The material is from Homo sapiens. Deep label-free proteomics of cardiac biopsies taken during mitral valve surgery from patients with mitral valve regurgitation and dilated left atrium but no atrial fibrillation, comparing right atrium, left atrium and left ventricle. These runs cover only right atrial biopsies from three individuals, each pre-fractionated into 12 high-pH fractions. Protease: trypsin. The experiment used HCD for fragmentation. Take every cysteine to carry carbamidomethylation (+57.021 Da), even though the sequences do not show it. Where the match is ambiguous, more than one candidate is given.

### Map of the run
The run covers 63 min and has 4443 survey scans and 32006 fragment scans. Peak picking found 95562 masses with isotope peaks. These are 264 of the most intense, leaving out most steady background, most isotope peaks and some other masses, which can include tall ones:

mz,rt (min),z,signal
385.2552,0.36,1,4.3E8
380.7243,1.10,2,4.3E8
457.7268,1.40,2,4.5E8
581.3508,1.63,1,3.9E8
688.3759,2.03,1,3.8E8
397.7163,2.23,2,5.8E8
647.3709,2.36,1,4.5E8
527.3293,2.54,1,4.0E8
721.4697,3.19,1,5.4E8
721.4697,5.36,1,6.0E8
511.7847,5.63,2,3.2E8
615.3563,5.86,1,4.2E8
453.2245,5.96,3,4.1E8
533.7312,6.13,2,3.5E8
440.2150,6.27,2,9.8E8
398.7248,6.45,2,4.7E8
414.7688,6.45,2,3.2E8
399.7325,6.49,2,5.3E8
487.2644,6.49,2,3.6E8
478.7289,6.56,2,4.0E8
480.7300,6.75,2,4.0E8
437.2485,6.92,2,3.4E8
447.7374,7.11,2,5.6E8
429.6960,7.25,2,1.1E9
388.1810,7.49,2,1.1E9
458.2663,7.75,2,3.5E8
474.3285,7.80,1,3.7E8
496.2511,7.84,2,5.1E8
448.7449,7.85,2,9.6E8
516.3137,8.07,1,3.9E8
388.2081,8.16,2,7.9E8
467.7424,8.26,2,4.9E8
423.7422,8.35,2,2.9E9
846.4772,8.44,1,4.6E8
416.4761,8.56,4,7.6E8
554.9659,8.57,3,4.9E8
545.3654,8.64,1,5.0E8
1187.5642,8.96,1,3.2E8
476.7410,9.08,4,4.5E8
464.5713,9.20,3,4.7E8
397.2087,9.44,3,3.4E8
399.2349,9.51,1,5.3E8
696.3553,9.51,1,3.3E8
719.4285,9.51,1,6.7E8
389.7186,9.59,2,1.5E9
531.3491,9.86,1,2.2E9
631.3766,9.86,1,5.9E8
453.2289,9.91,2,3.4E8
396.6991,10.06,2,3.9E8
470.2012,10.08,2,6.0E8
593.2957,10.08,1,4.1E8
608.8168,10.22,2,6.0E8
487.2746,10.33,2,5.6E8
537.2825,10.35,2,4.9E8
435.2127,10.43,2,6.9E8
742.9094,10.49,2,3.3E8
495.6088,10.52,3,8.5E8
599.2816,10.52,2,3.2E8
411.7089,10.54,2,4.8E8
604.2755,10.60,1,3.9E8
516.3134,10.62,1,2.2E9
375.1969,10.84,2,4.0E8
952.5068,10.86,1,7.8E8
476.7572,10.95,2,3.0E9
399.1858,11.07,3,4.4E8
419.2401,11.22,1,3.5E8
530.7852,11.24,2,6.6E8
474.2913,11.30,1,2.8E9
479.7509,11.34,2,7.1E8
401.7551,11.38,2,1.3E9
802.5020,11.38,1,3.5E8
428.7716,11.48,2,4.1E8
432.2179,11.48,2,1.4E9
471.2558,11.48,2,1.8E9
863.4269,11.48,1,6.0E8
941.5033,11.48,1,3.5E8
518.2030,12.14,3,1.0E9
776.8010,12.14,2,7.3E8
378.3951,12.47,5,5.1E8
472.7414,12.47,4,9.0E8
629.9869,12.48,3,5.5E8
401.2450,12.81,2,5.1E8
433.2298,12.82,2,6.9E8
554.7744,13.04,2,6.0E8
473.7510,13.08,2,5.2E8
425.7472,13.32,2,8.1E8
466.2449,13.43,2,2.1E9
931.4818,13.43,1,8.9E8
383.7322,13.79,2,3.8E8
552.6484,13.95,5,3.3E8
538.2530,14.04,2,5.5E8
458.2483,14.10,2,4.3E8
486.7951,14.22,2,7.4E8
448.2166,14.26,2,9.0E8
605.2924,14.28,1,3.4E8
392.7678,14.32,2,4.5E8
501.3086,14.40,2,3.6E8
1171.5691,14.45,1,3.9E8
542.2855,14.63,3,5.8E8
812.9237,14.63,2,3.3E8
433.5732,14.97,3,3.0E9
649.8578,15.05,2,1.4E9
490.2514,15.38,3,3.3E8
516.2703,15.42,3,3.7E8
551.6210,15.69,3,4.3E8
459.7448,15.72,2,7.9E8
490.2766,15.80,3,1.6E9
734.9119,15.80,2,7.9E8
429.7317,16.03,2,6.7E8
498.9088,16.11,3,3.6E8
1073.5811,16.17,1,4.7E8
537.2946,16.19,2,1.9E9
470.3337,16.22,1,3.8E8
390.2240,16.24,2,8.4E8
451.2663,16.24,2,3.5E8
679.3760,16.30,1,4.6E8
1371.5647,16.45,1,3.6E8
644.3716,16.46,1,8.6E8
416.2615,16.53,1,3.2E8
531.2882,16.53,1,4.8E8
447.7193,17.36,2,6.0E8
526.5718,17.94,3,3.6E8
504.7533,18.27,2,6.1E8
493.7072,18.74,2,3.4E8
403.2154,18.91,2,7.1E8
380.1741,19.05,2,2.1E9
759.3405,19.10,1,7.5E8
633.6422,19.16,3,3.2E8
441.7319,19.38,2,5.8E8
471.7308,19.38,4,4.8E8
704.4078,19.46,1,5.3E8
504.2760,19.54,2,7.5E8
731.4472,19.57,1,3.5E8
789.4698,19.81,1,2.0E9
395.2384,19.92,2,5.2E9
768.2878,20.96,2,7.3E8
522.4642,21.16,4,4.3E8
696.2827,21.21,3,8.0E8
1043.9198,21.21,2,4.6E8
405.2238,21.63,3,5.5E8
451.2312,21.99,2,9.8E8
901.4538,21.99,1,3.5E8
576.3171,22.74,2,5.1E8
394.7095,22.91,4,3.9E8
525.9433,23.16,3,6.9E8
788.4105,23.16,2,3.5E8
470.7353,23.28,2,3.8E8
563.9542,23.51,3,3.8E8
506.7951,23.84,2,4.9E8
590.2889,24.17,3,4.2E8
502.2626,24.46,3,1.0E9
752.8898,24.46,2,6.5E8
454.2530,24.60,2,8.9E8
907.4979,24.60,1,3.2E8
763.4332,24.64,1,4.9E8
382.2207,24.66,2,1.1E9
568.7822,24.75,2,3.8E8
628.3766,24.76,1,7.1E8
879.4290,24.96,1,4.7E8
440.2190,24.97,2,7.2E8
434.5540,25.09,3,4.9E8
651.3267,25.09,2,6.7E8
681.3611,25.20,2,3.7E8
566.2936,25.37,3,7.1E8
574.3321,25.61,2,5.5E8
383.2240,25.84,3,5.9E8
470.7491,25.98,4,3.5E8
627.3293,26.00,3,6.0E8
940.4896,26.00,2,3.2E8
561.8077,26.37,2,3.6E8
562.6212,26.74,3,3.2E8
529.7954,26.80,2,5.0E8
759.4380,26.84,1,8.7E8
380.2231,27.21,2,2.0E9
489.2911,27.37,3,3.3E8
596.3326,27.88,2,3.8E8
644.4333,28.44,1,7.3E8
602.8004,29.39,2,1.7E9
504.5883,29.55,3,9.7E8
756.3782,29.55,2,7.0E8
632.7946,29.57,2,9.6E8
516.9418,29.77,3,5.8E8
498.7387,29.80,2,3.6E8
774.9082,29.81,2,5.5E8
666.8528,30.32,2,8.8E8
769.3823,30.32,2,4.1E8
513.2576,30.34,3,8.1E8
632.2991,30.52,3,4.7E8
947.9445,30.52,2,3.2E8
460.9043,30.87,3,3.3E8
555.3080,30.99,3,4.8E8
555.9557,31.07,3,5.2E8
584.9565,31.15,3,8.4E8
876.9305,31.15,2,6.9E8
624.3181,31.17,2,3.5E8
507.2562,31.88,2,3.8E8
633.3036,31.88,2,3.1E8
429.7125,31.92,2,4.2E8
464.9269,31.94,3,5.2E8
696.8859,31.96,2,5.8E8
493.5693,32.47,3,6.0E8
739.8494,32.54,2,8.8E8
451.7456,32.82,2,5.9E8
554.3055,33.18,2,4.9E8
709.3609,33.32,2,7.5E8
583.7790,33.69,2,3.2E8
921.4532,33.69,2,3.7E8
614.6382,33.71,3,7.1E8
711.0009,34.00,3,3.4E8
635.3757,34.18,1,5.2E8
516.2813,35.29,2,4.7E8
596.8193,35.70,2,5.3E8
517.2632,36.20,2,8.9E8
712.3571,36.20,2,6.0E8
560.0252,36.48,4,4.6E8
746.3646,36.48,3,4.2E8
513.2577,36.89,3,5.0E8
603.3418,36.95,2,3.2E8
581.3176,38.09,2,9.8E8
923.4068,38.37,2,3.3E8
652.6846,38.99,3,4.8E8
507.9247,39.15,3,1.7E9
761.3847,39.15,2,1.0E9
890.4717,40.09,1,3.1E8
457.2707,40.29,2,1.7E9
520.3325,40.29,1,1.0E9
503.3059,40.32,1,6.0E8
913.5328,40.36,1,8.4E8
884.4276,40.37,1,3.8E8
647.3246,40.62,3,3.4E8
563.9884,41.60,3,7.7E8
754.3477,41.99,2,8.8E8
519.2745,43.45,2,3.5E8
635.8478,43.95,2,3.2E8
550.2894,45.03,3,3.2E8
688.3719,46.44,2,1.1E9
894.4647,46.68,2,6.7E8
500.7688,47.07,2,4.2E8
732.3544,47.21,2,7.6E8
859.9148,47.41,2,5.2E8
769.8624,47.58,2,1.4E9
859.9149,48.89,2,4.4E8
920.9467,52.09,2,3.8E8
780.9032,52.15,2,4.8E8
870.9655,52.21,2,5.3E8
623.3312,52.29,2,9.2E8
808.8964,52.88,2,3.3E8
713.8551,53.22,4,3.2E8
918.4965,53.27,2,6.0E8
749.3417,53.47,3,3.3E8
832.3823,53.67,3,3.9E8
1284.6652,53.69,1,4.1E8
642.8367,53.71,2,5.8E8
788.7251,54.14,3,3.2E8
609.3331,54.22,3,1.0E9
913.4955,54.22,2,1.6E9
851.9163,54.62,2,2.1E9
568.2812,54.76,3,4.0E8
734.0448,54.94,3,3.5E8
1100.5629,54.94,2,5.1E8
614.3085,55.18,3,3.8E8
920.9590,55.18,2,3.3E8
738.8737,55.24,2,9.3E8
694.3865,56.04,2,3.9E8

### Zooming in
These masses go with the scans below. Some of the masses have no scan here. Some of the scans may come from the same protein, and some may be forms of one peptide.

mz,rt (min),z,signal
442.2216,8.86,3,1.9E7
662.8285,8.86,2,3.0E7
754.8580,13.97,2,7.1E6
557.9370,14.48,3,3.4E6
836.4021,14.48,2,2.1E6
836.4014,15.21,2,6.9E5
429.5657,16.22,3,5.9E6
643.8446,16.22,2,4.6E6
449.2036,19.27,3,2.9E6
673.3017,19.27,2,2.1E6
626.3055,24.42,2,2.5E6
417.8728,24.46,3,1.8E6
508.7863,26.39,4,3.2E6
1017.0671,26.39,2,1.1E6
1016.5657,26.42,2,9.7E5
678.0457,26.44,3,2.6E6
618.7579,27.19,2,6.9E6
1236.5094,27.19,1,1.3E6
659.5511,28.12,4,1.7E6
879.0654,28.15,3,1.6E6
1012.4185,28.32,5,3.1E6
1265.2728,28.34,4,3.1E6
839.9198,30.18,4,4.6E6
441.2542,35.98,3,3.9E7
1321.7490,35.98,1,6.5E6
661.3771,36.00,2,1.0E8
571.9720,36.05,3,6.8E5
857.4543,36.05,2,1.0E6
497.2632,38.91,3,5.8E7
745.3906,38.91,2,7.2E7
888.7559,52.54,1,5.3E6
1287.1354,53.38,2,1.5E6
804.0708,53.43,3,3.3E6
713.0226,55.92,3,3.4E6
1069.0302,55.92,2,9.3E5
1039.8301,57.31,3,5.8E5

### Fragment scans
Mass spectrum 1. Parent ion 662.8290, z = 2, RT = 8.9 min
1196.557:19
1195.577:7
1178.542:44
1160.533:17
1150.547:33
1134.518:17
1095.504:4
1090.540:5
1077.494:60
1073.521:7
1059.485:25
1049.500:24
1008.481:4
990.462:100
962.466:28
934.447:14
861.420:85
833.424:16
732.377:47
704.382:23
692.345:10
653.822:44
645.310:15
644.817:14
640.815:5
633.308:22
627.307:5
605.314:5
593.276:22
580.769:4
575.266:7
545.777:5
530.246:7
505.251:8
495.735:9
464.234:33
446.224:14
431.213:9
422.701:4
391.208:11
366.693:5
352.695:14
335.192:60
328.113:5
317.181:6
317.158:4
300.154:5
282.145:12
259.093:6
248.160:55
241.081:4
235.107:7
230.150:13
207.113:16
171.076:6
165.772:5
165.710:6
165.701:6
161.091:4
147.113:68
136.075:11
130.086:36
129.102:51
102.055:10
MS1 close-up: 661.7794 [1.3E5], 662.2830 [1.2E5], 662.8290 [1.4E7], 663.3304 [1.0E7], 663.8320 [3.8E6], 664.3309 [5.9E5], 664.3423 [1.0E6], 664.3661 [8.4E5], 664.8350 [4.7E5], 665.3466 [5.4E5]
Assignments: 147.113 [y1 +K], 248.160 [y2 +T], 335.192 [y3 +S], 464.234 [y4 +E], 593.276 [y5 +E], 692.345 [y6 +V], 934.447 [y8 +NQ], 1090.540 [y9 +R], 545.777 [y9 2+], 627.307 [y10 2+ +Y], 235.107 [b2 +AY], 391.208 [b3 +R], 505.251 [b4 +N], 633.308 [b5 +Q], 317.158 [b5 2+], 732.377 [b6 +V], 366.693 [b6 2+], 861.420 [b7 +E], 431.213 [b7 2+], 990.462 [b8 +E], 495.735 [b8 2+], 1077.494 [b9 +S], 1178.542 [b10 +T], 129.102 [y1-H2O], 130.086 [y1-NH3], 230.150 [y2-H2O], 317.181 [y3-H2O], 446.224 [y4-H2O], 575.266 [y5-H2O], 1073.521 [y9-NH3], 422.701 [b7-NH3 2+], 1059.485 [b9-H2O], 530.246 [b9-H2O 2+], 1160.533 [b10-H2O], 580.769 [b10-H2O 2+], 207.113 [a2], 605.314 [a5], 704.382 [a6], 833.424 [a7], 962.466 [a8], 1049.500 [a9], 1150.547 [a10], 653.822 [parent-H2O 2+], 241.081 [internal-EE-H2O], 259.093 [internal-EE], 102.055 [imm. E], 136.075 [imm. Y]
Candidate peptides: {"AYRNQVEESTK": 0.99}

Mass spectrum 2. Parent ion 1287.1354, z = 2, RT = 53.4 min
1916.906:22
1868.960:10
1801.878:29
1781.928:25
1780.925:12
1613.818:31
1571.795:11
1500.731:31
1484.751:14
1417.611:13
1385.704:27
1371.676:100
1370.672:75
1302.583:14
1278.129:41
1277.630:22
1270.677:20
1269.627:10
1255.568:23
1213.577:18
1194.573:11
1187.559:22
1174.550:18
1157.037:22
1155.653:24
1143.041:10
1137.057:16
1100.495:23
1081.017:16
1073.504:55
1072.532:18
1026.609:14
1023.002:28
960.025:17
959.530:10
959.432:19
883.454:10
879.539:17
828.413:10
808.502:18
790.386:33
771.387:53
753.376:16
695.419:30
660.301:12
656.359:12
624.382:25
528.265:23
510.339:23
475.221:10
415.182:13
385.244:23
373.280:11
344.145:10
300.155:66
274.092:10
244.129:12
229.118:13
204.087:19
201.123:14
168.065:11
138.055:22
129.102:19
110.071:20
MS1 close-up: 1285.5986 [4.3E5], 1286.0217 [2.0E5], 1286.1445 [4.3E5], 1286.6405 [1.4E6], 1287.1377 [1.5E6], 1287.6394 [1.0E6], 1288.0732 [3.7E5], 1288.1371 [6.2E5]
Assignments: 373.280 [y3 +LIK], 510.339 [y4 +H], 624.382 [y5 +N], 695.419 [y6 +A], 808.502 [y7 +L], 879.539 [y8 +A], 1026.609 [y9 +F], 1155.653 [y10 +E], 1270.677 [y11 +D], 1385.704 [y12 +D], 1500.731 [y13 +D], 1613.818 [y14 +L], 1801.878 [y16 +GM], 1916.906 [y17 +D], 1023.002 [y18 2+ +K], 1137.057 [y20 2+ +ID], 1194.573 [y21 2+ +D], 300.155 [b3 +LAD], 528.265 [b5 +ID], 656.359 [b6 +K], 771.387 [b7 +D], 828.413 [b8 +G], 1072.532 [b10 +ML], 1187.559 [b11 +D], 1302.583 [b12 +D], 1417.611 [b13 +D], 1100.495 [b20 2+], 1157.037 [b21 2+ +L], 1213.577 [b22 2+ +I], 129.102 [y1-H2O], 753.376 [b7-H2O], 1277.630 [parent-H2O 2+], 1278.129 [parent-NH3 2+], 201.123 [internal-DI-CO], 229.118 [internal-DI], 244.129 [internal-DK], 344.145 [internal-DID], 415.182 [internal-ADID], 110.071 [imm. H]
Candidate peptides: {"LADIDKDGMLDDDEFALANHLIK selected as M+1": 0.99}

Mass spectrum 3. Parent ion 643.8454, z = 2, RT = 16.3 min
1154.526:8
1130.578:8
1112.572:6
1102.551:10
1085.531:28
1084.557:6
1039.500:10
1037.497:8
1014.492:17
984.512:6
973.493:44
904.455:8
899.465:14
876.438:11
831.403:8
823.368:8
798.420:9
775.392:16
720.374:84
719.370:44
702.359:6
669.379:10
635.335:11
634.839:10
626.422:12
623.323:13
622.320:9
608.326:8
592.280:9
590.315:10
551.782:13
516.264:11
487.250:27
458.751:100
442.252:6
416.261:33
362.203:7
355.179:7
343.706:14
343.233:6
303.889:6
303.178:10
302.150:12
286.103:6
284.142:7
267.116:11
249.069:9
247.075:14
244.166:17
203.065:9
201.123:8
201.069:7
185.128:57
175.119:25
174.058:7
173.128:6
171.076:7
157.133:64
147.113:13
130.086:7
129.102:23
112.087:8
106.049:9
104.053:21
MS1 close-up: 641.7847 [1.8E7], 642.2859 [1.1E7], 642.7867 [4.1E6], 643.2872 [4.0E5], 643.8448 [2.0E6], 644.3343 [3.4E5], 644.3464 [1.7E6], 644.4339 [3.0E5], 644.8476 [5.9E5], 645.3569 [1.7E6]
Assignments: 175.119 [y1 +R], 303.178 [y2 +Q], 343.706 [y5 2+ +NLR], 458.751 [y7 2+ +TE], 516.264 [y8 2+ +D], 1102.551 [y9 +A], 551.782 [y9 2+], 608.326 [y10 2+ +L], 185.128 [b2 +AL], 984.512 [b9], 1112.572 [b10 +Q], 442.252 [y3-NH3], 669.379 [y5-NH3], 798.420 [y6-NH3], 899.465 [y7-NH3], 1014.492 [y8-NH3], 1084.557 [y9-H2O], 1085.531 [y9-NH3], 157.133 [a2], 634.839 [parent-H2O 2+], 635.335 [parent-NH3 2+], 112.087 [imm. R-NH3]
Candidate peptides: {"ALADTENLRQR": 0.99}

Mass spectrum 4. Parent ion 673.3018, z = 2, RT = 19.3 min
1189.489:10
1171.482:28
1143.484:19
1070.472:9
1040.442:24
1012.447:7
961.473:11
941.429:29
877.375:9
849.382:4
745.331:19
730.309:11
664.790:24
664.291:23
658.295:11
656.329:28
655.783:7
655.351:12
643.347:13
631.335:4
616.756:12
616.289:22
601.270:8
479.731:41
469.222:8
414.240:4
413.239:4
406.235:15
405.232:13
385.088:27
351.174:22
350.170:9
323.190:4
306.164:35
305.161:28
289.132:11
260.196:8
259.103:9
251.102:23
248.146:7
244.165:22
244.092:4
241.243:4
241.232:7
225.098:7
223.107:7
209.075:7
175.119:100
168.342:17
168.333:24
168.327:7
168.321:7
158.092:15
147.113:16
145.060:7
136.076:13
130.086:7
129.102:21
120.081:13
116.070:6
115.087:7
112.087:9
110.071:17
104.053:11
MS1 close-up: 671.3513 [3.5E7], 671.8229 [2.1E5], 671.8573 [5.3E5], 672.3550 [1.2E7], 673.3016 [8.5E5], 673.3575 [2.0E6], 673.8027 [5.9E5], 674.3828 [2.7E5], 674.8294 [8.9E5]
Assignments: 175.119 [y1 +R], 469.222 [y3 +YM], 616.289 [y4 +F], 745.331 [y5 +E], 479.731 [y7 2+ +GR], 145.060 [b2 +SG], 259.103 [b3 +N], 601.270 [b6 +EGR], 730.309 [b7 +E], 877.375 [b8 +F], 1040.442 [b9 +Y], 1171.482 [b10 +M], 158.092 [y1-NH3], 289.132 [y2-NH3], 941.429 [y7-NH3], 1070.472 [y8-NH3], 849.382 [a8], 1012.447 [a9], 1143.484 [a10], 664.291 [parent-H2O 2+], 664.790 [parent-NH3 2+], 244.092 [internal-NE], 104.053 [imm. M], 112.087 [imm. R-NH3], 120.081 [imm. F], 136.076 [imm. Y]
Candidate peptides: {"SGNEGREFYMR": 0.99}

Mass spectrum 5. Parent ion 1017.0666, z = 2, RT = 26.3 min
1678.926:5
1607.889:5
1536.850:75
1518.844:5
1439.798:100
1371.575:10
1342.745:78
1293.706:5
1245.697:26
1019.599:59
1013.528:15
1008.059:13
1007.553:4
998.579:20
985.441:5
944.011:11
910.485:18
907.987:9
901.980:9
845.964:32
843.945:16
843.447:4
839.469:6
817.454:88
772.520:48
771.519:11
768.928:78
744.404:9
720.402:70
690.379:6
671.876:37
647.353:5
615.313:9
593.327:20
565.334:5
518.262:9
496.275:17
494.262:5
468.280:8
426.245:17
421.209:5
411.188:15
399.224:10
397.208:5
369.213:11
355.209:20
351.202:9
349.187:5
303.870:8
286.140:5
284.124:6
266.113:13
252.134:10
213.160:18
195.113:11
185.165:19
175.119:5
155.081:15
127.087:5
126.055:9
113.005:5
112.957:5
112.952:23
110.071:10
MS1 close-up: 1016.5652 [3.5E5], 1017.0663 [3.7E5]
Assignments: 355.209 [y3 +HAK], 426.245 [y4 +A], 1019.599 [y10], 1245.697 [y12 +PE], 1342.745 [y13 +P], 671.876 [y13 2+], 1439.798 [y14 +P], 720.402 [y14 2+], 1536.850 [y15 +P], 768.928 [y15 2+], 817.454 [y16 2+ +P], 845.964 [y17 2+ +G], 910.485 [y18 2+ +E], 213.160 [b2 +LV], 399.224 [b4 +EG], 496.275 [b5 +P], 593.327 [b6 +P], 690.379 [b7 +P], 1013.528 [b10 +PPE], 839.469 [b17 2+], 907.987 [b18 2+ +H], 1518.844 [y15-H2O], 901.980 [y18-NH3 2+], 185.165 [a2], 468.280 [a5], 565.334 [a6], 1007.553 [parent-H2O 2+], 1008.059 [parent-NH3 2+], 127.087 [internal-GP-CO], 155.081 [internal-GP], 195.113 [internal-PP], 252.134 [internal-GPP], 266.113 [internal-EGP-H2O], 284.124 [internal-EGP], 286.140 [internal-VEG], 349.187 [internal-GPPP], 421.209 [internal-PPPE], 518.262 [internal-PPPPE], 615.313 [internal-PPPPPE], 110.071 [imm. H]
Candidate peptides: {"LVEGPPPPPEPPKTAVAHAK selected as M+1": 0.99}

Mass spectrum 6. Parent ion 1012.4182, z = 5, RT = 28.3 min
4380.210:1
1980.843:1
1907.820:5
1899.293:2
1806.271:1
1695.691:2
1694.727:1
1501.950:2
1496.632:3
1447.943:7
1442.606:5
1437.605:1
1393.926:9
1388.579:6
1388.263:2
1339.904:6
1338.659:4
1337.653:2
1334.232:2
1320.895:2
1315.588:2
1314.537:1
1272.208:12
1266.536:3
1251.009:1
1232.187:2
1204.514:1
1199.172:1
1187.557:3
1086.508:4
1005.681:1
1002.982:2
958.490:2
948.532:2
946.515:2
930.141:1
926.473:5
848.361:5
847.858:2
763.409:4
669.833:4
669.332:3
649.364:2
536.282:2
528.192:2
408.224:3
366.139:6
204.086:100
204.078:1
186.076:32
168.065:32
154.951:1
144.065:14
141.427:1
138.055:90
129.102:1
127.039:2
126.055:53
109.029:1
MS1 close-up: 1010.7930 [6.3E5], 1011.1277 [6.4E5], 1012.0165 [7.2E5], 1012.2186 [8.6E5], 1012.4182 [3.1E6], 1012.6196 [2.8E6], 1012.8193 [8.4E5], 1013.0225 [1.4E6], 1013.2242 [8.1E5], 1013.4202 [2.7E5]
Assignments: nothing assigned
Candidate peptides: unknown

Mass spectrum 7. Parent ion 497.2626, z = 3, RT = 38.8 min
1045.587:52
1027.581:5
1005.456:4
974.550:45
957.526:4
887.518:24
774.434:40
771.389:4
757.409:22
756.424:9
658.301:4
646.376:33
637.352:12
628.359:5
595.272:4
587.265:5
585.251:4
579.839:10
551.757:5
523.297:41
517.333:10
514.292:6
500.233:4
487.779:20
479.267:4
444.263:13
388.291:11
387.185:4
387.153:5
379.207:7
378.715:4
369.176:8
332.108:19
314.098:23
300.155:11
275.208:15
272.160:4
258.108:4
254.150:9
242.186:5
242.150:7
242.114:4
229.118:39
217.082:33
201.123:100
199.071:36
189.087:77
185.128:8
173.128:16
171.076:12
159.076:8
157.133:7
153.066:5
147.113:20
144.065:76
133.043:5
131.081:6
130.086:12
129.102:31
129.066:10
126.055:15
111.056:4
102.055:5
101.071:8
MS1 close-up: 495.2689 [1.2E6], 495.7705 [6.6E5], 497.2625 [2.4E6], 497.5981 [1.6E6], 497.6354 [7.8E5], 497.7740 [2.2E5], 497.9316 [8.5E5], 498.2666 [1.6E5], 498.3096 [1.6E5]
Assignments: 147.113 [y1 +K], 275.208 [y2 +K], 388.291 [y3 +L], 517.333 [y4 +E], 646.376 [y5 +E], 774.434 [y6 +Q], 887.518 [y7 +L], 444.263 [y7 2+], 974.550 [y8 +S], 487.779 [y8 2+], 1045.587 [y9 +A], 523.297 [y9 2+], 579.839 [y10 2+ +I], 637.352 [y11 2+ +D], 217.082 [b2 +DT], 332.108 [b3 +D], 129.102 [y1-H2O], 130.086 [y1-NH3], 628.359 [y5-H2O], 756.424 [y6-H2O], 757.409 [y6-NH3], 378.715 [y6-H2O 2+], 379.207 [y6-NH3 2+], 957.526 [y8-NH3], 479.267 [y8-NH3 2+], 1027.581 [y9-H2O], 514.292 [y9-H2O 2+], 199.071 [b2-H2O], 314.098 [b3-H2O], 585.251 [b6-H2O], 189.087 [a2], 131.081 [internal-AS-CO], 157.133 [internal-IA-CO], 159.076 [internal-AS], 173.128 [internal-SL-CO], 185.128 [internal-IA], 201.123 [internal-SL], 229.118 [internal-DI], 242.150 [internal-LQ], 242.186 [internal-LK], 254.150 [internal-IAS-H2O], 258.108 [internal-QE], 272.160 [internal-IAS], 300.155 [internal-DIA], 387.153 [internal-QEE], 387.185 [internal-DIAS], 500.233 [internal-LQEE], 101.071 [imm. Q], 102.055 [imm. E]
Candidate peptides: {"DTDIASLQEELKK": 0.99}

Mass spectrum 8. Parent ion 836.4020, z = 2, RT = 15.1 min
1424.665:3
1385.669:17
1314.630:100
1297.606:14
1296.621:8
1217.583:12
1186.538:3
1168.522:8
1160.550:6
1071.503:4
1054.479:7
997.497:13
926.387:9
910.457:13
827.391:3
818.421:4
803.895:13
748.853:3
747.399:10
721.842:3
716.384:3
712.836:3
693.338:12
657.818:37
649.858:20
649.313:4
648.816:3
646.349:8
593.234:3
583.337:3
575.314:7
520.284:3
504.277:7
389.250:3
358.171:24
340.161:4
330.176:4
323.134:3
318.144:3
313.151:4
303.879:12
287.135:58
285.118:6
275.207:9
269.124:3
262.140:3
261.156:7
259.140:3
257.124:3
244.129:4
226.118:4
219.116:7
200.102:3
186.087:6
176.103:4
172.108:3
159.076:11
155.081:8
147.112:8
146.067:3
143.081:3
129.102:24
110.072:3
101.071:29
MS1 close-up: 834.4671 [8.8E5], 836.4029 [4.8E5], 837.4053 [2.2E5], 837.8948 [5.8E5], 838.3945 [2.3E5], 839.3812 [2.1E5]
Assignments: 147.112 [y1 +K], 261.156 [y2 +N], 389.250 [y3 +K], 504.277 [y4 +N(deam)], 575.314 [y5 +A], 646.349 [y6 +A], 747.399 [y7 +T], 910.457 [y8 +Y], 997.497 [y9 +S], 1160.550 [y10 +Y], 1217.583 [y11 +G], 1314.630 [y12 +P], 657.818 [y12 2+], 1385.669 [y13 +A], 693.338 [y13 2+], 159.076 [b2 +TG], 287.135 [b3 +Q], 358.171 [b4 +A], 1168.522 [b12], 129.102 [y1-H2O], 244.129 [y2-NH3], 1296.621 [y12-H2O], 1297.606 [y12-NH3], 648.816 [y12-H2O 2+], 748.853 [y14-NH3 2+], 269.124 [b3-H2O], 340.161 [b4-H2O], 259.140 [a3], 330.176 [a4], 827.391 [parent-H2O 2+], 143.081 [internal-AA], 155.081 [internal-PG], 172.108 [internal-QA-CO], 186.087 [internal-GQ], 200.102 [internal-QA], 226.118 [internal-APG], 257.124 [internal-GQA], 318.144 [internal-PGY], 101.071 [imm. Q], 649.313 [y12-H2O 2+ iso1]
Candidate peptides: {"TGQAPGYSYTAAN(deam)KNK": 0.95, "TGQAPGYSYTAANKN(deam)K": 0.05}
The site of the modification is ambiguous.

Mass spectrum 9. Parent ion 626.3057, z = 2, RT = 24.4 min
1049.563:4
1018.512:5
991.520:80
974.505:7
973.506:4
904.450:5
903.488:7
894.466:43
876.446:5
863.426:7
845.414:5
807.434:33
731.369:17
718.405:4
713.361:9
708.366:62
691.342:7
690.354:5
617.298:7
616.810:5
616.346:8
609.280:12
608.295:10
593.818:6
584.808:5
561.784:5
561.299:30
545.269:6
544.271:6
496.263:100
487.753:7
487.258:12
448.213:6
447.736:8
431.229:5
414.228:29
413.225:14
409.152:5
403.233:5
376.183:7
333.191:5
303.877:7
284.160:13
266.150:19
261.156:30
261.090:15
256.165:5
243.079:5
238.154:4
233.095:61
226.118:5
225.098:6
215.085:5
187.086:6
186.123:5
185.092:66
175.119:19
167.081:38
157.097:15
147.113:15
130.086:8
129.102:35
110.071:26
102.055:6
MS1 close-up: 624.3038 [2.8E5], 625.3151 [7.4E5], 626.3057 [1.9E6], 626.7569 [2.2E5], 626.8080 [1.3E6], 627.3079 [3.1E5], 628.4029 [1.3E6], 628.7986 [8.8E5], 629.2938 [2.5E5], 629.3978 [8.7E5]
Assignments: 147.113 [y1 +K], 261.156 [y2 +N], 376.183 [y3 +D], 561.299 [y5 +GK], 708.366 [y6 +F], 807.434 [y7 +V], 894.466 [y8 +S], 447.736 [y8 2+], 991.520 [y9 +P], 496.263 [y9 2+], 561.784 [y10 2+ +M], 261.090 [b2 +EM], 129.102 [y1-H2O], 130.086 [y1-NH3], 544.271 [y5-NH3], 690.354 [y6-H2O], 691.342 [y6-NH3], 973.506 [y9-H2O], 487.753 [y9-NH3 2+], 243.079 [b2-H2O], 102.055 [a1], 233.095 [a2], 617.298 [parent-H2O 2+], 157.097 [internal-PS-CO], 167.081 [internal-PS-H2O], 185.092 [internal-PS], 186.123 [internal-GK], 266.150 [internal-PSV-H2O], 284.160 [internal-PSV], 333.191 [internal-FGK], 431.229 [internal-PSVF], 616.346 [internal-PSVFGK]
Candidate peptides: {"EMPSVFGKDNK": 0.99}

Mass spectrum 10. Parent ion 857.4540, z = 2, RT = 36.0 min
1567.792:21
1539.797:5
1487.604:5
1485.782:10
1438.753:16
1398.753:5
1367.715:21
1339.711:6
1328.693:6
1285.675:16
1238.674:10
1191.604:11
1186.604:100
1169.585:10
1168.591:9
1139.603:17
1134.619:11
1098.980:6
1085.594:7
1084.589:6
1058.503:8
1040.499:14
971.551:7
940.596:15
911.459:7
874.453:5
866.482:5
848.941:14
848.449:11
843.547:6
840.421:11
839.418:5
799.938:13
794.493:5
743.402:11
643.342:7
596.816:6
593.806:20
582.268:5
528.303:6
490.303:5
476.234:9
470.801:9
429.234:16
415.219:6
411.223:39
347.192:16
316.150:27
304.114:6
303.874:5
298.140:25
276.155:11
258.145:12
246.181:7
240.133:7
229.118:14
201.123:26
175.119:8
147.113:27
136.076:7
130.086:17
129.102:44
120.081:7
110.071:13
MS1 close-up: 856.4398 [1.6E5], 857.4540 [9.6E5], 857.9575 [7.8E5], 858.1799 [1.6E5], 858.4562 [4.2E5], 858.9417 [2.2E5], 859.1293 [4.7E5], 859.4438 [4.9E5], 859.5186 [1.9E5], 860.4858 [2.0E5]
Assignments: 147.113 [y1 +K], 276.155 [y2 +E], 347.192 [y3 +A], 476.234 [y4 +E], 1186.604 [y10], 593.806 [y10 2+], 1285.675 [y11 +V], 643.342 [y11 2+], 1398.753 [y12 +L], 1485.782 [y13 +S], 743.402 [y13 2+], 799.938 [y14 2+ +I], 229.118 [b2 +DI], 316.150 [b3 +S], 429.234 [b4 +L], 528.303 [b5 +V], 1139.603 [b10], 1238.674 [b11 +V], 1367.715 [b12 +E], 1438.753 [b13 +A], 1567.792 [b14 +E], 129.102 [y1-H2O], 130.086 [y1-NH3], 258.145 [y2-H2O], 1168.591 [y10-H2O], 1169.585 [y10-NH3], 298.140 [b3-H2O], 411.223 [b4-H2O], 201.123 [a2], 1339.711 [a12], 1539.797 [a14], 848.449 [parent-H2O 2+], 848.941 [parent-NH3 2+]
Candidate peptides: {"DISLVPTRQEVEAEK": 0.99}

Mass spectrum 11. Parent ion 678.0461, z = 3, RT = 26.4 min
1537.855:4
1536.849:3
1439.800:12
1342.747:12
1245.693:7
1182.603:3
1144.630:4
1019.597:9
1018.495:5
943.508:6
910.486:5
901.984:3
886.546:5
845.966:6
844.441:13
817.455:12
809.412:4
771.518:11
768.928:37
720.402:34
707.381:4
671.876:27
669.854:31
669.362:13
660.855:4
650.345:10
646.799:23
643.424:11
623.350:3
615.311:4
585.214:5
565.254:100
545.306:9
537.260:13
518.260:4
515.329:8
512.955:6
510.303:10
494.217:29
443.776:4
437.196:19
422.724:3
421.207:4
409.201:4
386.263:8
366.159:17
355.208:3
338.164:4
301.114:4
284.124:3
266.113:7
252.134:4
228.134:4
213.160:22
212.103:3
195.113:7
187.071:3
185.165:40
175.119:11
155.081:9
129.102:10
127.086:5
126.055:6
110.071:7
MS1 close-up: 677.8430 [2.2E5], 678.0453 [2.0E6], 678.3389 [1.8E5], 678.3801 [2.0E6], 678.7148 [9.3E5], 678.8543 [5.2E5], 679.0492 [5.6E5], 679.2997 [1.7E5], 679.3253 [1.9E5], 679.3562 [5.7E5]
Assignments: 355.208 [y3 +HAK], 1019.597 [y10], 510.303 [y10 2+], 1245.693 [y12 +PE], 623.350 [y12 2+], 1342.747 [y13 +P], 671.876 [y13 2+], 1439.800 [y14 +P], 720.402 [y14 2+], 1536.849 [y15 +P], 768.928 [y15 2+], 817.455 [y16 2+ +P], 845.966 [y17 2+ +G], 910.486 [y18 2+ +E], 213.160 [b2 +LV], 943.508 [b19 2+], 129.102 [y1-H2O], 185.165 [a2], 252.134 [internal-GPP], 266.113 [internal-EGP-H2O], 284.124 [internal-EGP], 421.207 [internal-PPPE], 518.260 [internal-PPPPE], 615.311 [internal-PPPPPE], 650.345 [internal-PEPPKT], 110.071 [imm. H], 1537.855 [y15 iso1]
Candidate peptides: {"LVEGPPPPPEPPKTAVAHAK": 0.99}

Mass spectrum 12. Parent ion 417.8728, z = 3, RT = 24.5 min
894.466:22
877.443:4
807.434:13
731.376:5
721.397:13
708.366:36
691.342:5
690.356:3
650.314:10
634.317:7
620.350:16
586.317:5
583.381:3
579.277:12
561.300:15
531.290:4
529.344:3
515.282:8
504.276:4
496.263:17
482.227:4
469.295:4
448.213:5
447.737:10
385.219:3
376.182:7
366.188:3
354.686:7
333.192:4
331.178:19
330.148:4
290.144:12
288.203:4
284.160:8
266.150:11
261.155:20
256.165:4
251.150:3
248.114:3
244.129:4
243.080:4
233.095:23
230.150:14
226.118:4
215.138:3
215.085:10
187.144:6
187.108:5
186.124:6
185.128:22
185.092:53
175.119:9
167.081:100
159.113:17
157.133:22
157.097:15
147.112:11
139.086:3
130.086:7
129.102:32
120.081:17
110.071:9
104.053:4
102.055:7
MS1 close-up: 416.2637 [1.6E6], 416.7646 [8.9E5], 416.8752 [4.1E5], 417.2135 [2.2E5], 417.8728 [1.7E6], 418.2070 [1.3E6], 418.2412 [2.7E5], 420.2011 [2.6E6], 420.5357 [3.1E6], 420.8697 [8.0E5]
Same neutral mass as scan 9, at another charge and at about the same time. Shared peaks include scan 9's y2, y3, y5, y6, y7, y8, y8 2+ and y9 2+.
Assignments: 147.112 [y1 +K], 261.155 [y2 +N], 376.182 [y3 +D], 504.276 [y4 +K], 561.300 [y5 +G], 708.366 [y6 +F], 354.686 [y6 2+], 807.434 [y7 +V], 894.466 [y8 +S], 447.737 [y8 2+], 496.263 [y9 2+ +P], 331.178 [y9 3+], 129.102 [y1-H2O], 130.086 [y1-NH3], 244.129 [y2-NH3], 690.356 [y6-H2O], 691.342 [y6-NH3], 877.443 [y8-NH3], 243.080 [b2-H2O], 102.055 [a1], 233.095 [a2], 330.148 [a3], 266.150 [internal-PSV-H2O], 284.160 [internal-PSV], 333.192 [internal-FGK], 104.053 [imm. M], 120.081 [imm. F]
Candidate peptides: {"EMPSVFGKDNK": 0.99}

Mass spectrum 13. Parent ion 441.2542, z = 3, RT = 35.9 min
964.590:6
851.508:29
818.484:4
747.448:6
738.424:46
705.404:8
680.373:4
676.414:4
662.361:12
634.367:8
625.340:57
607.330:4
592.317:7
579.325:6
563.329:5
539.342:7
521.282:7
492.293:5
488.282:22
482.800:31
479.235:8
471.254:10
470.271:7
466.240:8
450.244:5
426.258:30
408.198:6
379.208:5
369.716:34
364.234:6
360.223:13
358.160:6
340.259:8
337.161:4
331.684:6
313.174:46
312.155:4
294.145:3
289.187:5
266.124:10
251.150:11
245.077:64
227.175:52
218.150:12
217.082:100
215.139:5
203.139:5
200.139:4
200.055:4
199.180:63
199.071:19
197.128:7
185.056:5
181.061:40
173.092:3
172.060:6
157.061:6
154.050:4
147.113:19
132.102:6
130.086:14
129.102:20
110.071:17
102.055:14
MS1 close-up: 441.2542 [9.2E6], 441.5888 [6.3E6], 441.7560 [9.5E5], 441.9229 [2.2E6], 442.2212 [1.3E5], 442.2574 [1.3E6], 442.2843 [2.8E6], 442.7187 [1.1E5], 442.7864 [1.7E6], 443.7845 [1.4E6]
Assignments: 147.113 [y1 +K], 218.150 [y2 +A], 289.187 [y3 +A], 360.223 [y4 +A], 488.282 [y5 +Q], 625.340 [y6 +H], 313.174 [y6 2+], 738.424 [y7 +L], 369.716 [y7 2+], 851.508 [y8 +L], 426.258 [y8 2+], 964.590 [y9 +L], 482.800 [y9 2+], 539.342 [y10 2+ +I], 245.077 [b2 +DE], 358.160 [b3 +I], 129.102 [y1-H2O], 130.086 [y1-NH3], 200.139 [y2-H2O], 217.082 [a2], 199.180 [internal-IL-CO], 227.175 [internal-IL], 251.150 [internal-LH], 266.124 [internal-HQ], 337.161 [internal-HQA], 340.259 [internal-ILL], 364.234 [internal-LLH], 379.208 [internal-LHQ], 408.198 [internal-HQAA], 450.244 [internal-LHQA], 492.293 [internal-LLHQ], 102.055 [imm. E], 110.071 [imm. H]
Candidate peptides: {"DEILLLHQAAAK": 0.99}

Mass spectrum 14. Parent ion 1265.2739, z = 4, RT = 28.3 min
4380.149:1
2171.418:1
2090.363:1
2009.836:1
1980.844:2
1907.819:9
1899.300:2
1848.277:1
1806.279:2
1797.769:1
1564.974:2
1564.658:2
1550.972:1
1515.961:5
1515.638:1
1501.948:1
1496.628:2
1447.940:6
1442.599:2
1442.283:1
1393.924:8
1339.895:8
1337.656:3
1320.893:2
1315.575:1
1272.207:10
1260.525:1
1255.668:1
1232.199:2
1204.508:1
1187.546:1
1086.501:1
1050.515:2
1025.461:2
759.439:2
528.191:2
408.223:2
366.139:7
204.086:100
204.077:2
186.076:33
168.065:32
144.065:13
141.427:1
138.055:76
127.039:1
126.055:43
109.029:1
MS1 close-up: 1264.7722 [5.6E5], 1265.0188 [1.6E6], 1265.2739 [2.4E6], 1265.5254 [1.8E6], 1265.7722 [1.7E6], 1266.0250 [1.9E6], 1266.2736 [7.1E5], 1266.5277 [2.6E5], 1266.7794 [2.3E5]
Assignments: nothing assigned
Candidate peptides: unidentified

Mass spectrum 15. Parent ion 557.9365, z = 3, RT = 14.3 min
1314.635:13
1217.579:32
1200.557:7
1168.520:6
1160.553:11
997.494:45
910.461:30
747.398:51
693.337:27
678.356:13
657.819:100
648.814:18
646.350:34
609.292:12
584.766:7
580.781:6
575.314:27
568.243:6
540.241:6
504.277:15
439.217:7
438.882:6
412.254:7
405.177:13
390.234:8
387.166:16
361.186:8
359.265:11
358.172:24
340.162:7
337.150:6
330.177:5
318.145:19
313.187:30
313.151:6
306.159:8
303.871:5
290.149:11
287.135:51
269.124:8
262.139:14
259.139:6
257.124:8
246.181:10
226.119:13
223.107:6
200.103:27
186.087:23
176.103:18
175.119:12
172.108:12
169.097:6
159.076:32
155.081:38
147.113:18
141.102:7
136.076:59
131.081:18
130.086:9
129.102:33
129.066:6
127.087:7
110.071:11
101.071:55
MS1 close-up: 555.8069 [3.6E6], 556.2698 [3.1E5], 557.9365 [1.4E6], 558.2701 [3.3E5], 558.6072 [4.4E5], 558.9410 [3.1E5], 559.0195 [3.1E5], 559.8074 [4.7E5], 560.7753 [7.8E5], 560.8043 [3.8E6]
Same neutral mass as scan 8, at another charge. A modification may sit on another residue here, which would move the fragments between the two sites. Recurring here: that scan's y7, y8, y9, y10, y11, y12, y12 2+ and y13 2+.
Assignments: 147.113 [y1 +K], 262.139 [y2 +N(deam)], 390.234 [y3 +K], 504.277 [y4 +N], 575.314 [y5 +A], 646.350 [y6 +A], 747.398 [y7 +T], 910.461 [y8 +Y], 997.494 [y9 +S], 1160.553 [y10 +Y], 580.781 [y10 2+], 1217.579 [y11 +G], 609.292 [y11 2+], 1314.635 [y12 +P], 657.819 [y12 2+], 693.337 [y13 2+ +A], 159.076 [b2 +TG], 287.135 [b3 +Q], 358.172 [b4 +A], 1168.520 [b12], 129.102 [y1-H2O], 130.086 [y1-NH3], 1200.557 [y11-NH3], 648.814 [y12-H2O 2+], 269.124 [b3-H2O], 340.162 [b4-H2O], 131.081 [a2], 259.139 [a3], 330.177 [a4], 127.087 [internal-PG-CO], 141.102 [internal-AP-CO], 155.081 [internal-PG], 169.097 [internal-AP], 172.108 [internal-QA-CO], 186.087 [internal-GQ], 200.103 [internal-QA], 226.119 [internal-APG], 257.124 [internal-GQA], 318.145 [internal-PGY], 405.177 [internal-PGYS], 568.243 [internal-PGYSY], 101.071 [imm. Q], 136.076 [imm. Y]
Candidate peptides: {"TGQAPGYSYTAANKN(deam)K": 0.99}

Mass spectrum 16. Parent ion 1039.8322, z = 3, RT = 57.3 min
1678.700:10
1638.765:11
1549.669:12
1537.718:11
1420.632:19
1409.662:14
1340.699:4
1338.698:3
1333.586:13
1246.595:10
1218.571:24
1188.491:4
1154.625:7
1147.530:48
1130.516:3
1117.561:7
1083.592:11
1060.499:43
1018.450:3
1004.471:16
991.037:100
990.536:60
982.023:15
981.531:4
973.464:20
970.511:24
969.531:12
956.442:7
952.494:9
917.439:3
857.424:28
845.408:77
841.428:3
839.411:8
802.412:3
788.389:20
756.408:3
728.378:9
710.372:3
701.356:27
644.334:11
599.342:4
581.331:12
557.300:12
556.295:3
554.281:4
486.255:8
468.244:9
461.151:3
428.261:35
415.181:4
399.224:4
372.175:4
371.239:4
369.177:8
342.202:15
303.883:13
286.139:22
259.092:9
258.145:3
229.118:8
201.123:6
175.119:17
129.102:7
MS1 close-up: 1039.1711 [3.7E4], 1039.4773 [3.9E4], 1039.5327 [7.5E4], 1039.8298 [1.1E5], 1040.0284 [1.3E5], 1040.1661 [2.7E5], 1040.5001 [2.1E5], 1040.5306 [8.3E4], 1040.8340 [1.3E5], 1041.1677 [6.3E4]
Assignments: 175.119 [y1 +R], 371.239 [y3 +PV], 428.261 [y4 +G], 557.300 [y5 +E], 644.334 [y6 +S], 701.356 [y7 +G], 788.389 [y8 +S], 845.408 [y9 +G], 973.464 [y10 +Q], 1060.499 [y11 +S], 1147.530 [y12 +S], 1218.571 [y13 +A], 1333.586 [y14 +D], 1420.632 [y15 +S], 1549.669 [y16 +E], 1678.700 [y17 +E], 286.139 [b3 +ADV], 399.224 [b4 +L], 486.255 [b5 +S], 599.342 [b6 +L], 728.378 [b7 +E], 857.424 [b8 +E], 970.511 [b9 +I], 1083.592 [b10 +L], 1154.625 [b11 +A], 1340.699 [b13 +EG], 956.442 [y10-NH3], 1130.516 [y12-NH3], 468.244 [b5-H2O], 581.331 [b6-H2O], 710.372 [b7-H2O], 839.411 [b8-H2O], 952.494 [b9-H2O], 258.145 [a3], 201.123 [internal-LS], 229.118 [internal-VE], 259.092 [internal-EE], 372.175 [internal-LEE], 415.181 [internal-EGVE], 461.151 [internal-EESD]
Candidate peptides: {"ADVLSLEEILAEGVEESDASSQGSGSEGPVR": 0.99}

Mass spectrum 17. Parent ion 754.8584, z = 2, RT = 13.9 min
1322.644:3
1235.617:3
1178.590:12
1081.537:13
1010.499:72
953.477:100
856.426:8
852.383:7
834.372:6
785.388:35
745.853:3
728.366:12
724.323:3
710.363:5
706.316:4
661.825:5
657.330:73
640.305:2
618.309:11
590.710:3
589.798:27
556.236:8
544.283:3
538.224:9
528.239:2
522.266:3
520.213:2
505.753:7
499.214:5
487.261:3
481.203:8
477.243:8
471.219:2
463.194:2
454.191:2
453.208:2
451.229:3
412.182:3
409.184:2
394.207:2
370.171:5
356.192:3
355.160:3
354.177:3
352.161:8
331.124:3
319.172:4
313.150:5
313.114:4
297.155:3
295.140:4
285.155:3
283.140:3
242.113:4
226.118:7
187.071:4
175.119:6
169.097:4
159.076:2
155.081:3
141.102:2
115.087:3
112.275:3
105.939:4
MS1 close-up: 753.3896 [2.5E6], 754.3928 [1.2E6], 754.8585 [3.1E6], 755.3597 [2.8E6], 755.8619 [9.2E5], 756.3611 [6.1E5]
Assignments: nothing assigned
Candidate peptides: no confident match

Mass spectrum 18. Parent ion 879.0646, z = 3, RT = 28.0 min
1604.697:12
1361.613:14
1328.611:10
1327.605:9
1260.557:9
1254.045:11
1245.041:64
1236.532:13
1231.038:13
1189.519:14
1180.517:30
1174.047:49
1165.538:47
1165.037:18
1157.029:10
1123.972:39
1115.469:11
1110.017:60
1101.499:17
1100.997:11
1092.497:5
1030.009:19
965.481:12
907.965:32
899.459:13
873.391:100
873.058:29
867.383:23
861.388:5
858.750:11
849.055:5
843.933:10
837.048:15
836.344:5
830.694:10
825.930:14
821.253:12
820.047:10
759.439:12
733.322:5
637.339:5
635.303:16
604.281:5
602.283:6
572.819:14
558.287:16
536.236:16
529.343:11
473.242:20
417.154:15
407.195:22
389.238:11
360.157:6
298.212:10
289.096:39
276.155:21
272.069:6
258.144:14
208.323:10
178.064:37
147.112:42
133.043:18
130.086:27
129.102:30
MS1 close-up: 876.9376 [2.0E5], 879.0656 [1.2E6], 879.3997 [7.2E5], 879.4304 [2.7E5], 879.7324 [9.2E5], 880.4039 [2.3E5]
Assignments: 147.112 [y1 +K], 276.155 [y2 +E], 389.238 [y3 +L], 572.819 [y10 2+], 637.339 [y11 2+ +E], 843.933 [y14 2+ +QRE], 907.965 [y15 2+ +Q], 965.481 [y16 2+ +D], 1030.009 [y17 2+ +E], 1110.017 [y18 2+ +C], 1174.047 [y19 2+ +Q], 289.096 [b2 +CQ], 417.154 [b3 +Q], 821.253 [b6 +CED], 1123.972 [b18 2+], 1180.517 [b19 2+ +L], 1245.041 [b20 2+ +E], 129.102 [y1-H2O], 130.086 [y1-NH3], 258.144 [y2-H2O], 899.459 [y15-NH3 2+], 1101.499 [y18-NH3 2+], 1165.037 [y19-H2O 2+], 1165.538 [y19-NH3 2+], 272.069 [b2-NH3], 1115.469 [b18-NH3 2+], 1236.532 [b20-NH3 2+], 133.043 [a1], 873.058 [parent-H2O 3+], 873.391 [parent-NH3 3+]
Candidate peptides: {"CQQCEDQQREEATRLQGELEK": 0.99}

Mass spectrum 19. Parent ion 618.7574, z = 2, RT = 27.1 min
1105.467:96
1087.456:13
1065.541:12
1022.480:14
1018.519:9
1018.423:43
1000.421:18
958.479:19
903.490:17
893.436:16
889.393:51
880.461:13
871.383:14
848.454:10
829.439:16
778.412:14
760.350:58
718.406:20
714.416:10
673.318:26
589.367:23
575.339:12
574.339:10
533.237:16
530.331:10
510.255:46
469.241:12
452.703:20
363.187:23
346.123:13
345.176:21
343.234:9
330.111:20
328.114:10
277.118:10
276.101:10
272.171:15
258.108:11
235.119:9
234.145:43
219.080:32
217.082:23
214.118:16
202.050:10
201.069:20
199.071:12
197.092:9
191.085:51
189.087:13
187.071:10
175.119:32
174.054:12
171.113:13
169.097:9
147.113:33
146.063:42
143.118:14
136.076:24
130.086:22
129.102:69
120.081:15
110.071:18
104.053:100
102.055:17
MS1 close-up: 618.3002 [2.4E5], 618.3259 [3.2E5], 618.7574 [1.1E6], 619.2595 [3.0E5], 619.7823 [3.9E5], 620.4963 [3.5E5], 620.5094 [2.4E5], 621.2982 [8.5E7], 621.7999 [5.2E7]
Assignments: 147.113 [y1 +K], 234.145 [y2 +S], 363.187 [y3 +E], 510.255 [y4 +F], 673.318 [y5 +Y], 760.350 [y6 +S], 889.393 [y7 +E], 1105.467 [y9 +SE], 219.080 [b2 +MS], 129.102 [y1-H2O], 130.086 [y1-NH3], 345.176 [y3-H2O], 871.383 [y7-H2O], 1000.421 [y8-H2O], 1087.456 [y9-H2O], 201.069 [b2-H2O], 330.111 [b3-H2O], 191.085 [a2], 189.087 [internal-SE-CO], 199.071 [internal-SE-H2O], 217.082 [internal-SE], 277.118 [internal-FE], 328.114 [internal-SEE-H2O], 346.123 [internal-SEE], 102.055 [imm. E], 104.053 [imm. M], 120.081 [imm. F], 136.076 [imm. Y]
Candidate peptides: {"MSEESYFESK": 0.99}

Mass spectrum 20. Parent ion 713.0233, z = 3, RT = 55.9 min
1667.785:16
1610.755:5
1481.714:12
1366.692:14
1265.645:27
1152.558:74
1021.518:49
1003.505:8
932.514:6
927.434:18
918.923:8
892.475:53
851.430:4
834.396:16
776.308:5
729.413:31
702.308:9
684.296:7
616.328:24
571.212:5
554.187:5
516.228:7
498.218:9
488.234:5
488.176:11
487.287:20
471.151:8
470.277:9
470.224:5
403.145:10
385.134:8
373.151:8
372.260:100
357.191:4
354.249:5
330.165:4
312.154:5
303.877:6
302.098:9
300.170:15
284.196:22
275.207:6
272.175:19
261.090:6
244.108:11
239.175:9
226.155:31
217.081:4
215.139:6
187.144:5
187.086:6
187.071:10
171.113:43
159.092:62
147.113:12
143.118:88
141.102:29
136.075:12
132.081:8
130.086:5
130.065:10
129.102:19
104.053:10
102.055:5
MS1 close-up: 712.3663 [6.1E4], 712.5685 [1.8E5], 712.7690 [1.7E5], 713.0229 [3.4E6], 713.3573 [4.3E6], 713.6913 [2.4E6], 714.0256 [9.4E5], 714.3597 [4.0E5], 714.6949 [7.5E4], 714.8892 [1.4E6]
Assignments: 147.113 [y1 +K], 275.207 [y2 +K], 372.260 [y3 +P], 487.287 [y4 +N(deam)], 616.328 [y5 +E], 729.413 [y6 +L], 892.475 [y7 +Y], 1021.518 [y8 +E], 1152.558 [y9 +M], 1265.645 [y10 +L], 1366.692 [y11 +T], 1481.714 [y12 +D], 1610.755 [y13 +E], 1667.785 [y14 +G], 834.396 [y14 2+], 927.434 [y15 2+ +W], 171.113 [b2 +GI], 284.196 [b3 +I], 470.277 [b4 +W], 129.102 [y1-H2O], 130.086 [y1-NH3], 354.249 [y3-H2O], 1003.505 [y8-H2O], 918.923 [y15-NH3 2+], 143.118 [a2], 187.071 [internal-GE], 187.144 [internal-TL-CO], 215.139 [internal-TL], 217.081 [internal-DT], 226.155 [internal-PK], 244.108 [internal-WG], 261.090 [internal-ME], 272.175 [internal-IW-CO], 300.170 [internal-IW], 302.098 [internal-GED], 312.154 [internal-DTL-H2O], 330.165 [internal-DTL], 357.191 [internal-IWG], 373.151 [internal-WGE], 403.145 [internal-GEDT], 470.224 [internal-EN(deam)PK], 488.176 [internal-WGED], 102.055 [imm. E], 104.053 [imm. M], 136.075 [imm. Y], 159.092 [imm. W]
Candidate peptides: {"GIIWGEDTLMEYLEN(deam)PKK": 0.99}

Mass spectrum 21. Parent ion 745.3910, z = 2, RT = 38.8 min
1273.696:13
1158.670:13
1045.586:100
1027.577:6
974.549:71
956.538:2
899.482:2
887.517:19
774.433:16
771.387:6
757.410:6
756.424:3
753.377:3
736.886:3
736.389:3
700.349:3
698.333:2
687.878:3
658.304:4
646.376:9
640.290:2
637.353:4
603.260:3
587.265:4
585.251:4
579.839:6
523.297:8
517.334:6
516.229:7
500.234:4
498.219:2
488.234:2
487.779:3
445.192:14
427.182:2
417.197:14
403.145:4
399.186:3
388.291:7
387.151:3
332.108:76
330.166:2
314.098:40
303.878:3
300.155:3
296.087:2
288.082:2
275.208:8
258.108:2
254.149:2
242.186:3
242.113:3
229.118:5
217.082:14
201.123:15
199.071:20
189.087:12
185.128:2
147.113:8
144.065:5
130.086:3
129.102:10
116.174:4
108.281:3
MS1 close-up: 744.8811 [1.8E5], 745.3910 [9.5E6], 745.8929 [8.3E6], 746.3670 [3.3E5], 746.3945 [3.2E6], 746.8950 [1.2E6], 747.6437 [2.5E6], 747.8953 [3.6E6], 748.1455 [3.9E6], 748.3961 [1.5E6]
The same neutral mass as scan 7, in a different charge state and at about the same time. The peaks in common include scan 7's y6, y7, y8, y8 2+, y9, y9 2+, y10 2+ and y11 2+.
Assignments: 147.113 [y1 +K], 275.208 [y2 +K], 388.291 [y3 +L], 517.334 [y4 +E], 646.376 [y5 +E], 774.433 [y6 +Q], 887.517 [y7 +L], 974.549 [y8 +S], 487.779 [y8 2+], 1045.586 [y9 +A], 523.297 [y9 2+], 1158.670 [y10 +I], 579.839 [y10 2+], 1273.696 [y11 +D], 637.353 [y11 2+], 687.878 [y12 2+ +T], 217.082 [b2 +DT], 332.108 [b3 +D], 445.192 [b4 +I], 516.229 [b5 +A], 603.260 [b6 +S], 129.102 [y1-H2O], 130.086 [y1-NH3], 756.424 [y6-H2O], 757.410 [y6-NH3], 956.538 [y8-H2O], 1027.577 [y9-H2O], 199.071 [b2-H2O], 314.098 [b3-H2O], 427.182 [b4-H2O], 498.219 [b5-H2O], 585.251 [b6-H2O], 698.333 [b7-H2O], 189.087 [a2], 417.197 [a4], 488.234 [a5], 736.389 [parent-H2O 2+], 185.128 [internal-IA], 201.123 [internal-SL], 229.118 [internal-DI], 242.186 [internal-LK], 258.108 [internal-QE], 300.155 [internal-DIA], 330.166 [internal-TDI], 387.151 [internal-QEE], 500.234 [internal-LQEE], 736.886 [parent-H2O 2+ iso1]
Candidate peptides: {"DTDIASLQEELKK": 0.99}

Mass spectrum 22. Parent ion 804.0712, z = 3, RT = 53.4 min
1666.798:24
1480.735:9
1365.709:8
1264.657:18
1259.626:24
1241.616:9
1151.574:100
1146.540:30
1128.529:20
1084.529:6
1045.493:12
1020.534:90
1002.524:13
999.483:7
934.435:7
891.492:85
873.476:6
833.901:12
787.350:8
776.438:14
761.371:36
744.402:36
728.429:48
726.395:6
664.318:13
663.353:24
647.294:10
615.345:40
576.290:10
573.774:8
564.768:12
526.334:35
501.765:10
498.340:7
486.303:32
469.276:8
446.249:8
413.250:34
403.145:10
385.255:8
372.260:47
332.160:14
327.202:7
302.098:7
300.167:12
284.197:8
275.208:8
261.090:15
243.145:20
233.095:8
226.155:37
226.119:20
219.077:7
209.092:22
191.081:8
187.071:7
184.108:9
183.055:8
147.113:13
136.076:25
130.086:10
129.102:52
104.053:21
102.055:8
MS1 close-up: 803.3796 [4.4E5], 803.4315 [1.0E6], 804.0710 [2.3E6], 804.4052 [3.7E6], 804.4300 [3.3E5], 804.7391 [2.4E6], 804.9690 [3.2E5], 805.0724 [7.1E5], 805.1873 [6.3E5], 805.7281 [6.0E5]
Compared with scan 20, this peptide measures about 273.14 Da heavier. The peaks in common include that scan's y1, y2 and y3.
Assignments: 147.113 [y1 +K], 275.208 [y2 +K], 372.260 [y3 +P], 486.303 [y4 +N], 615.345 [y5 +E], 728.429 [y6 +L], 891.492 [y7 +Y], 446.249 [y7 2+], 1020.534 [y8 +E], 1151.574 [y9 +M], 576.290 [y9 2+], 1264.657 [y10 +L], 1365.709 [y11 +T], 1480.735 [y12 +D], 1666.798 [y14 +GE], 833.901 [y14 2+], 999.483 [y16 2+ +IW(diox)], 1084.529 [y18 2+ +GI], 243.145 [b2 +NK], 300.167 [b3 +G], 413.250 [b4 +I], 526.334 [b5 +I], 744.402 [b6 +W(diox)], 1045.493 [b9 +GED], 1146.540 [b10 +T], 573.774 [b10 2+], 1259.626 [b11 +L], 129.102 [y1-H2O], 130.086 [y1-NH3], 469.276 [y4-NH3], 873.476 [y7-H2O], 1002.524 [y8-H2O], 501.765 [y8-H2O 2+], 226.119 [b2-NH3], 726.395 [b6-H2O], 1128.529 [b10-H2O], 564.768 [b10-H2O 2+], 1241.616 [b11-H2O], 385.255 [a4], 498.340 [a5], 187.071 [internal-GE], 226.155 [internal-PK], 233.095 [internal-ME-CO], 261.090 [internal-ME], 284.197 [internal-GII], 302.098 [internal-GED], 332.160 [internal-IW(diox)], 403.145 [internal-GEDT], 102.055 [imm. E], 104.053 [imm. M], 136.076 [imm. Y]
Candidate peptides: {"NKGIIW(diox)GEDTLMEYLENPKK": 0.90}

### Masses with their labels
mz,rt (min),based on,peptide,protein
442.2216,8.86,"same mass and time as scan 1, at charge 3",AYRNQVEESTK,SLMAP
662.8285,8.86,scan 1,AYRNQVEESTK,SLMAP
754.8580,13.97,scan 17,unassigned,-
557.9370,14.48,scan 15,TGQAPGYSYTAANKN(deam)K,CYCS
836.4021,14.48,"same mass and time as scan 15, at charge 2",TGQAPGYSYTAANKN(deam)K,CYCS
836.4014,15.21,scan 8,TGQAPGYSYTAAN(deam)KNK (site uncertain),CYCS
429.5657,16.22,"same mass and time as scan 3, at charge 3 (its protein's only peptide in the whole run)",ALADTENLRQR,GRPEL1 (rests on one peptide)
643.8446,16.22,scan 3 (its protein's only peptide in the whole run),ALADTENLRQR,GRPEL1 (rests on one peptide)
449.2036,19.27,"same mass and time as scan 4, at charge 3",SGNEGREFYMR,FBLN5
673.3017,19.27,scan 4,SGNEGREFYMR,FBLN5
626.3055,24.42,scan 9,EMPSVFGKDNK,EHD3
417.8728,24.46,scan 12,EMPSVFGKDNK,EHD3
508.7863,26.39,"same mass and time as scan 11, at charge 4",LVEGPPPPPEPPKTAVAHAK,MRPL22
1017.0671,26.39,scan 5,LVEGPPPPPEPPKTAVAHAK selected as M+1,MRPL22
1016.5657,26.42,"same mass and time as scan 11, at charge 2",LVEGPPPPPEPPKTAVAHAK,MRPL22
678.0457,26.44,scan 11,LVEGPPPPPEPPKTAVAHAK,MRPL22
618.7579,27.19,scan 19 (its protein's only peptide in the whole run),MSEESYFESK,MAP3K20 (rests on one peptide)
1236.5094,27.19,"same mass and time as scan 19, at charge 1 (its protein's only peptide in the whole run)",MSEESYFESK,MAP3K20 (rests on one peptide)
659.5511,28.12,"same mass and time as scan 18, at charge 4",CQQCEDQQREEATRLQGELEK,SLMAP
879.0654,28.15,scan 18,CQQCEDQQREEATRLQGELEK,SLMAP
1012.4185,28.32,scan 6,unassigned,-
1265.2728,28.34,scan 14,unassigned,-
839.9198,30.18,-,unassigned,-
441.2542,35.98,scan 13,DEILLLHQAAAK,SLMAP
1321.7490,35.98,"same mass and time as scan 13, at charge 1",DEILLLHQAAAK,SLMAP
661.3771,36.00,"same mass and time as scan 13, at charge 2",DEILLLHQAAAK,SLMAP
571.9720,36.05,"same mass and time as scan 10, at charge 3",DISLVPTRQEVEAEK,PLEKHA6
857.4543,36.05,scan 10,DISLVPTRQEVEAEK,PLEKHA6
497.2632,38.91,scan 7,DTDIASLQEELKK,SLMAP
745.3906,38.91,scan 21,DTDIASLQEELKK,SLMAP
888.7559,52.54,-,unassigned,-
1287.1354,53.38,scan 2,LADIDKDGMLDDDEFALANHLIK selected as M+1,EHD3
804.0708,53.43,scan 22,NKGIIW(diox)GEDTLMEYLENPKK,CYCS
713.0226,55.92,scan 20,GIIWGEDTLMEYLEN(deam)PKK,CYCS
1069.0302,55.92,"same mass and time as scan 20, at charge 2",GIIWGEDTLMEYLEN(deam)PKK,CYCS
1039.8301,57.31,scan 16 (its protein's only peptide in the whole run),ADVLSLEEILAEGVEESDASSQGSGSEGPVR,ABTB2 (rests on one peptide)

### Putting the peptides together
- Scans 1, 7, 13, 18 and 21: 4 peptides of Sarcolemmal membrane-associated protein (SLMAP, Q14BN4). These scans cover residues 533-543, 582-593, 599-611 and 641-661 of its 828 residues.
- Scans 2, 9 and 12: 2 peptides of EH domain-containing protein 3 (EHD3, Q9NZN3). These scans cover residues 317-327 and 487-509 of its 535 residues.
- Scans 8, 15, 20 and 22: 3 peptides of Cytochrome c (CYCS, P99999). These scans cover residues 41-74 of its 105 residues.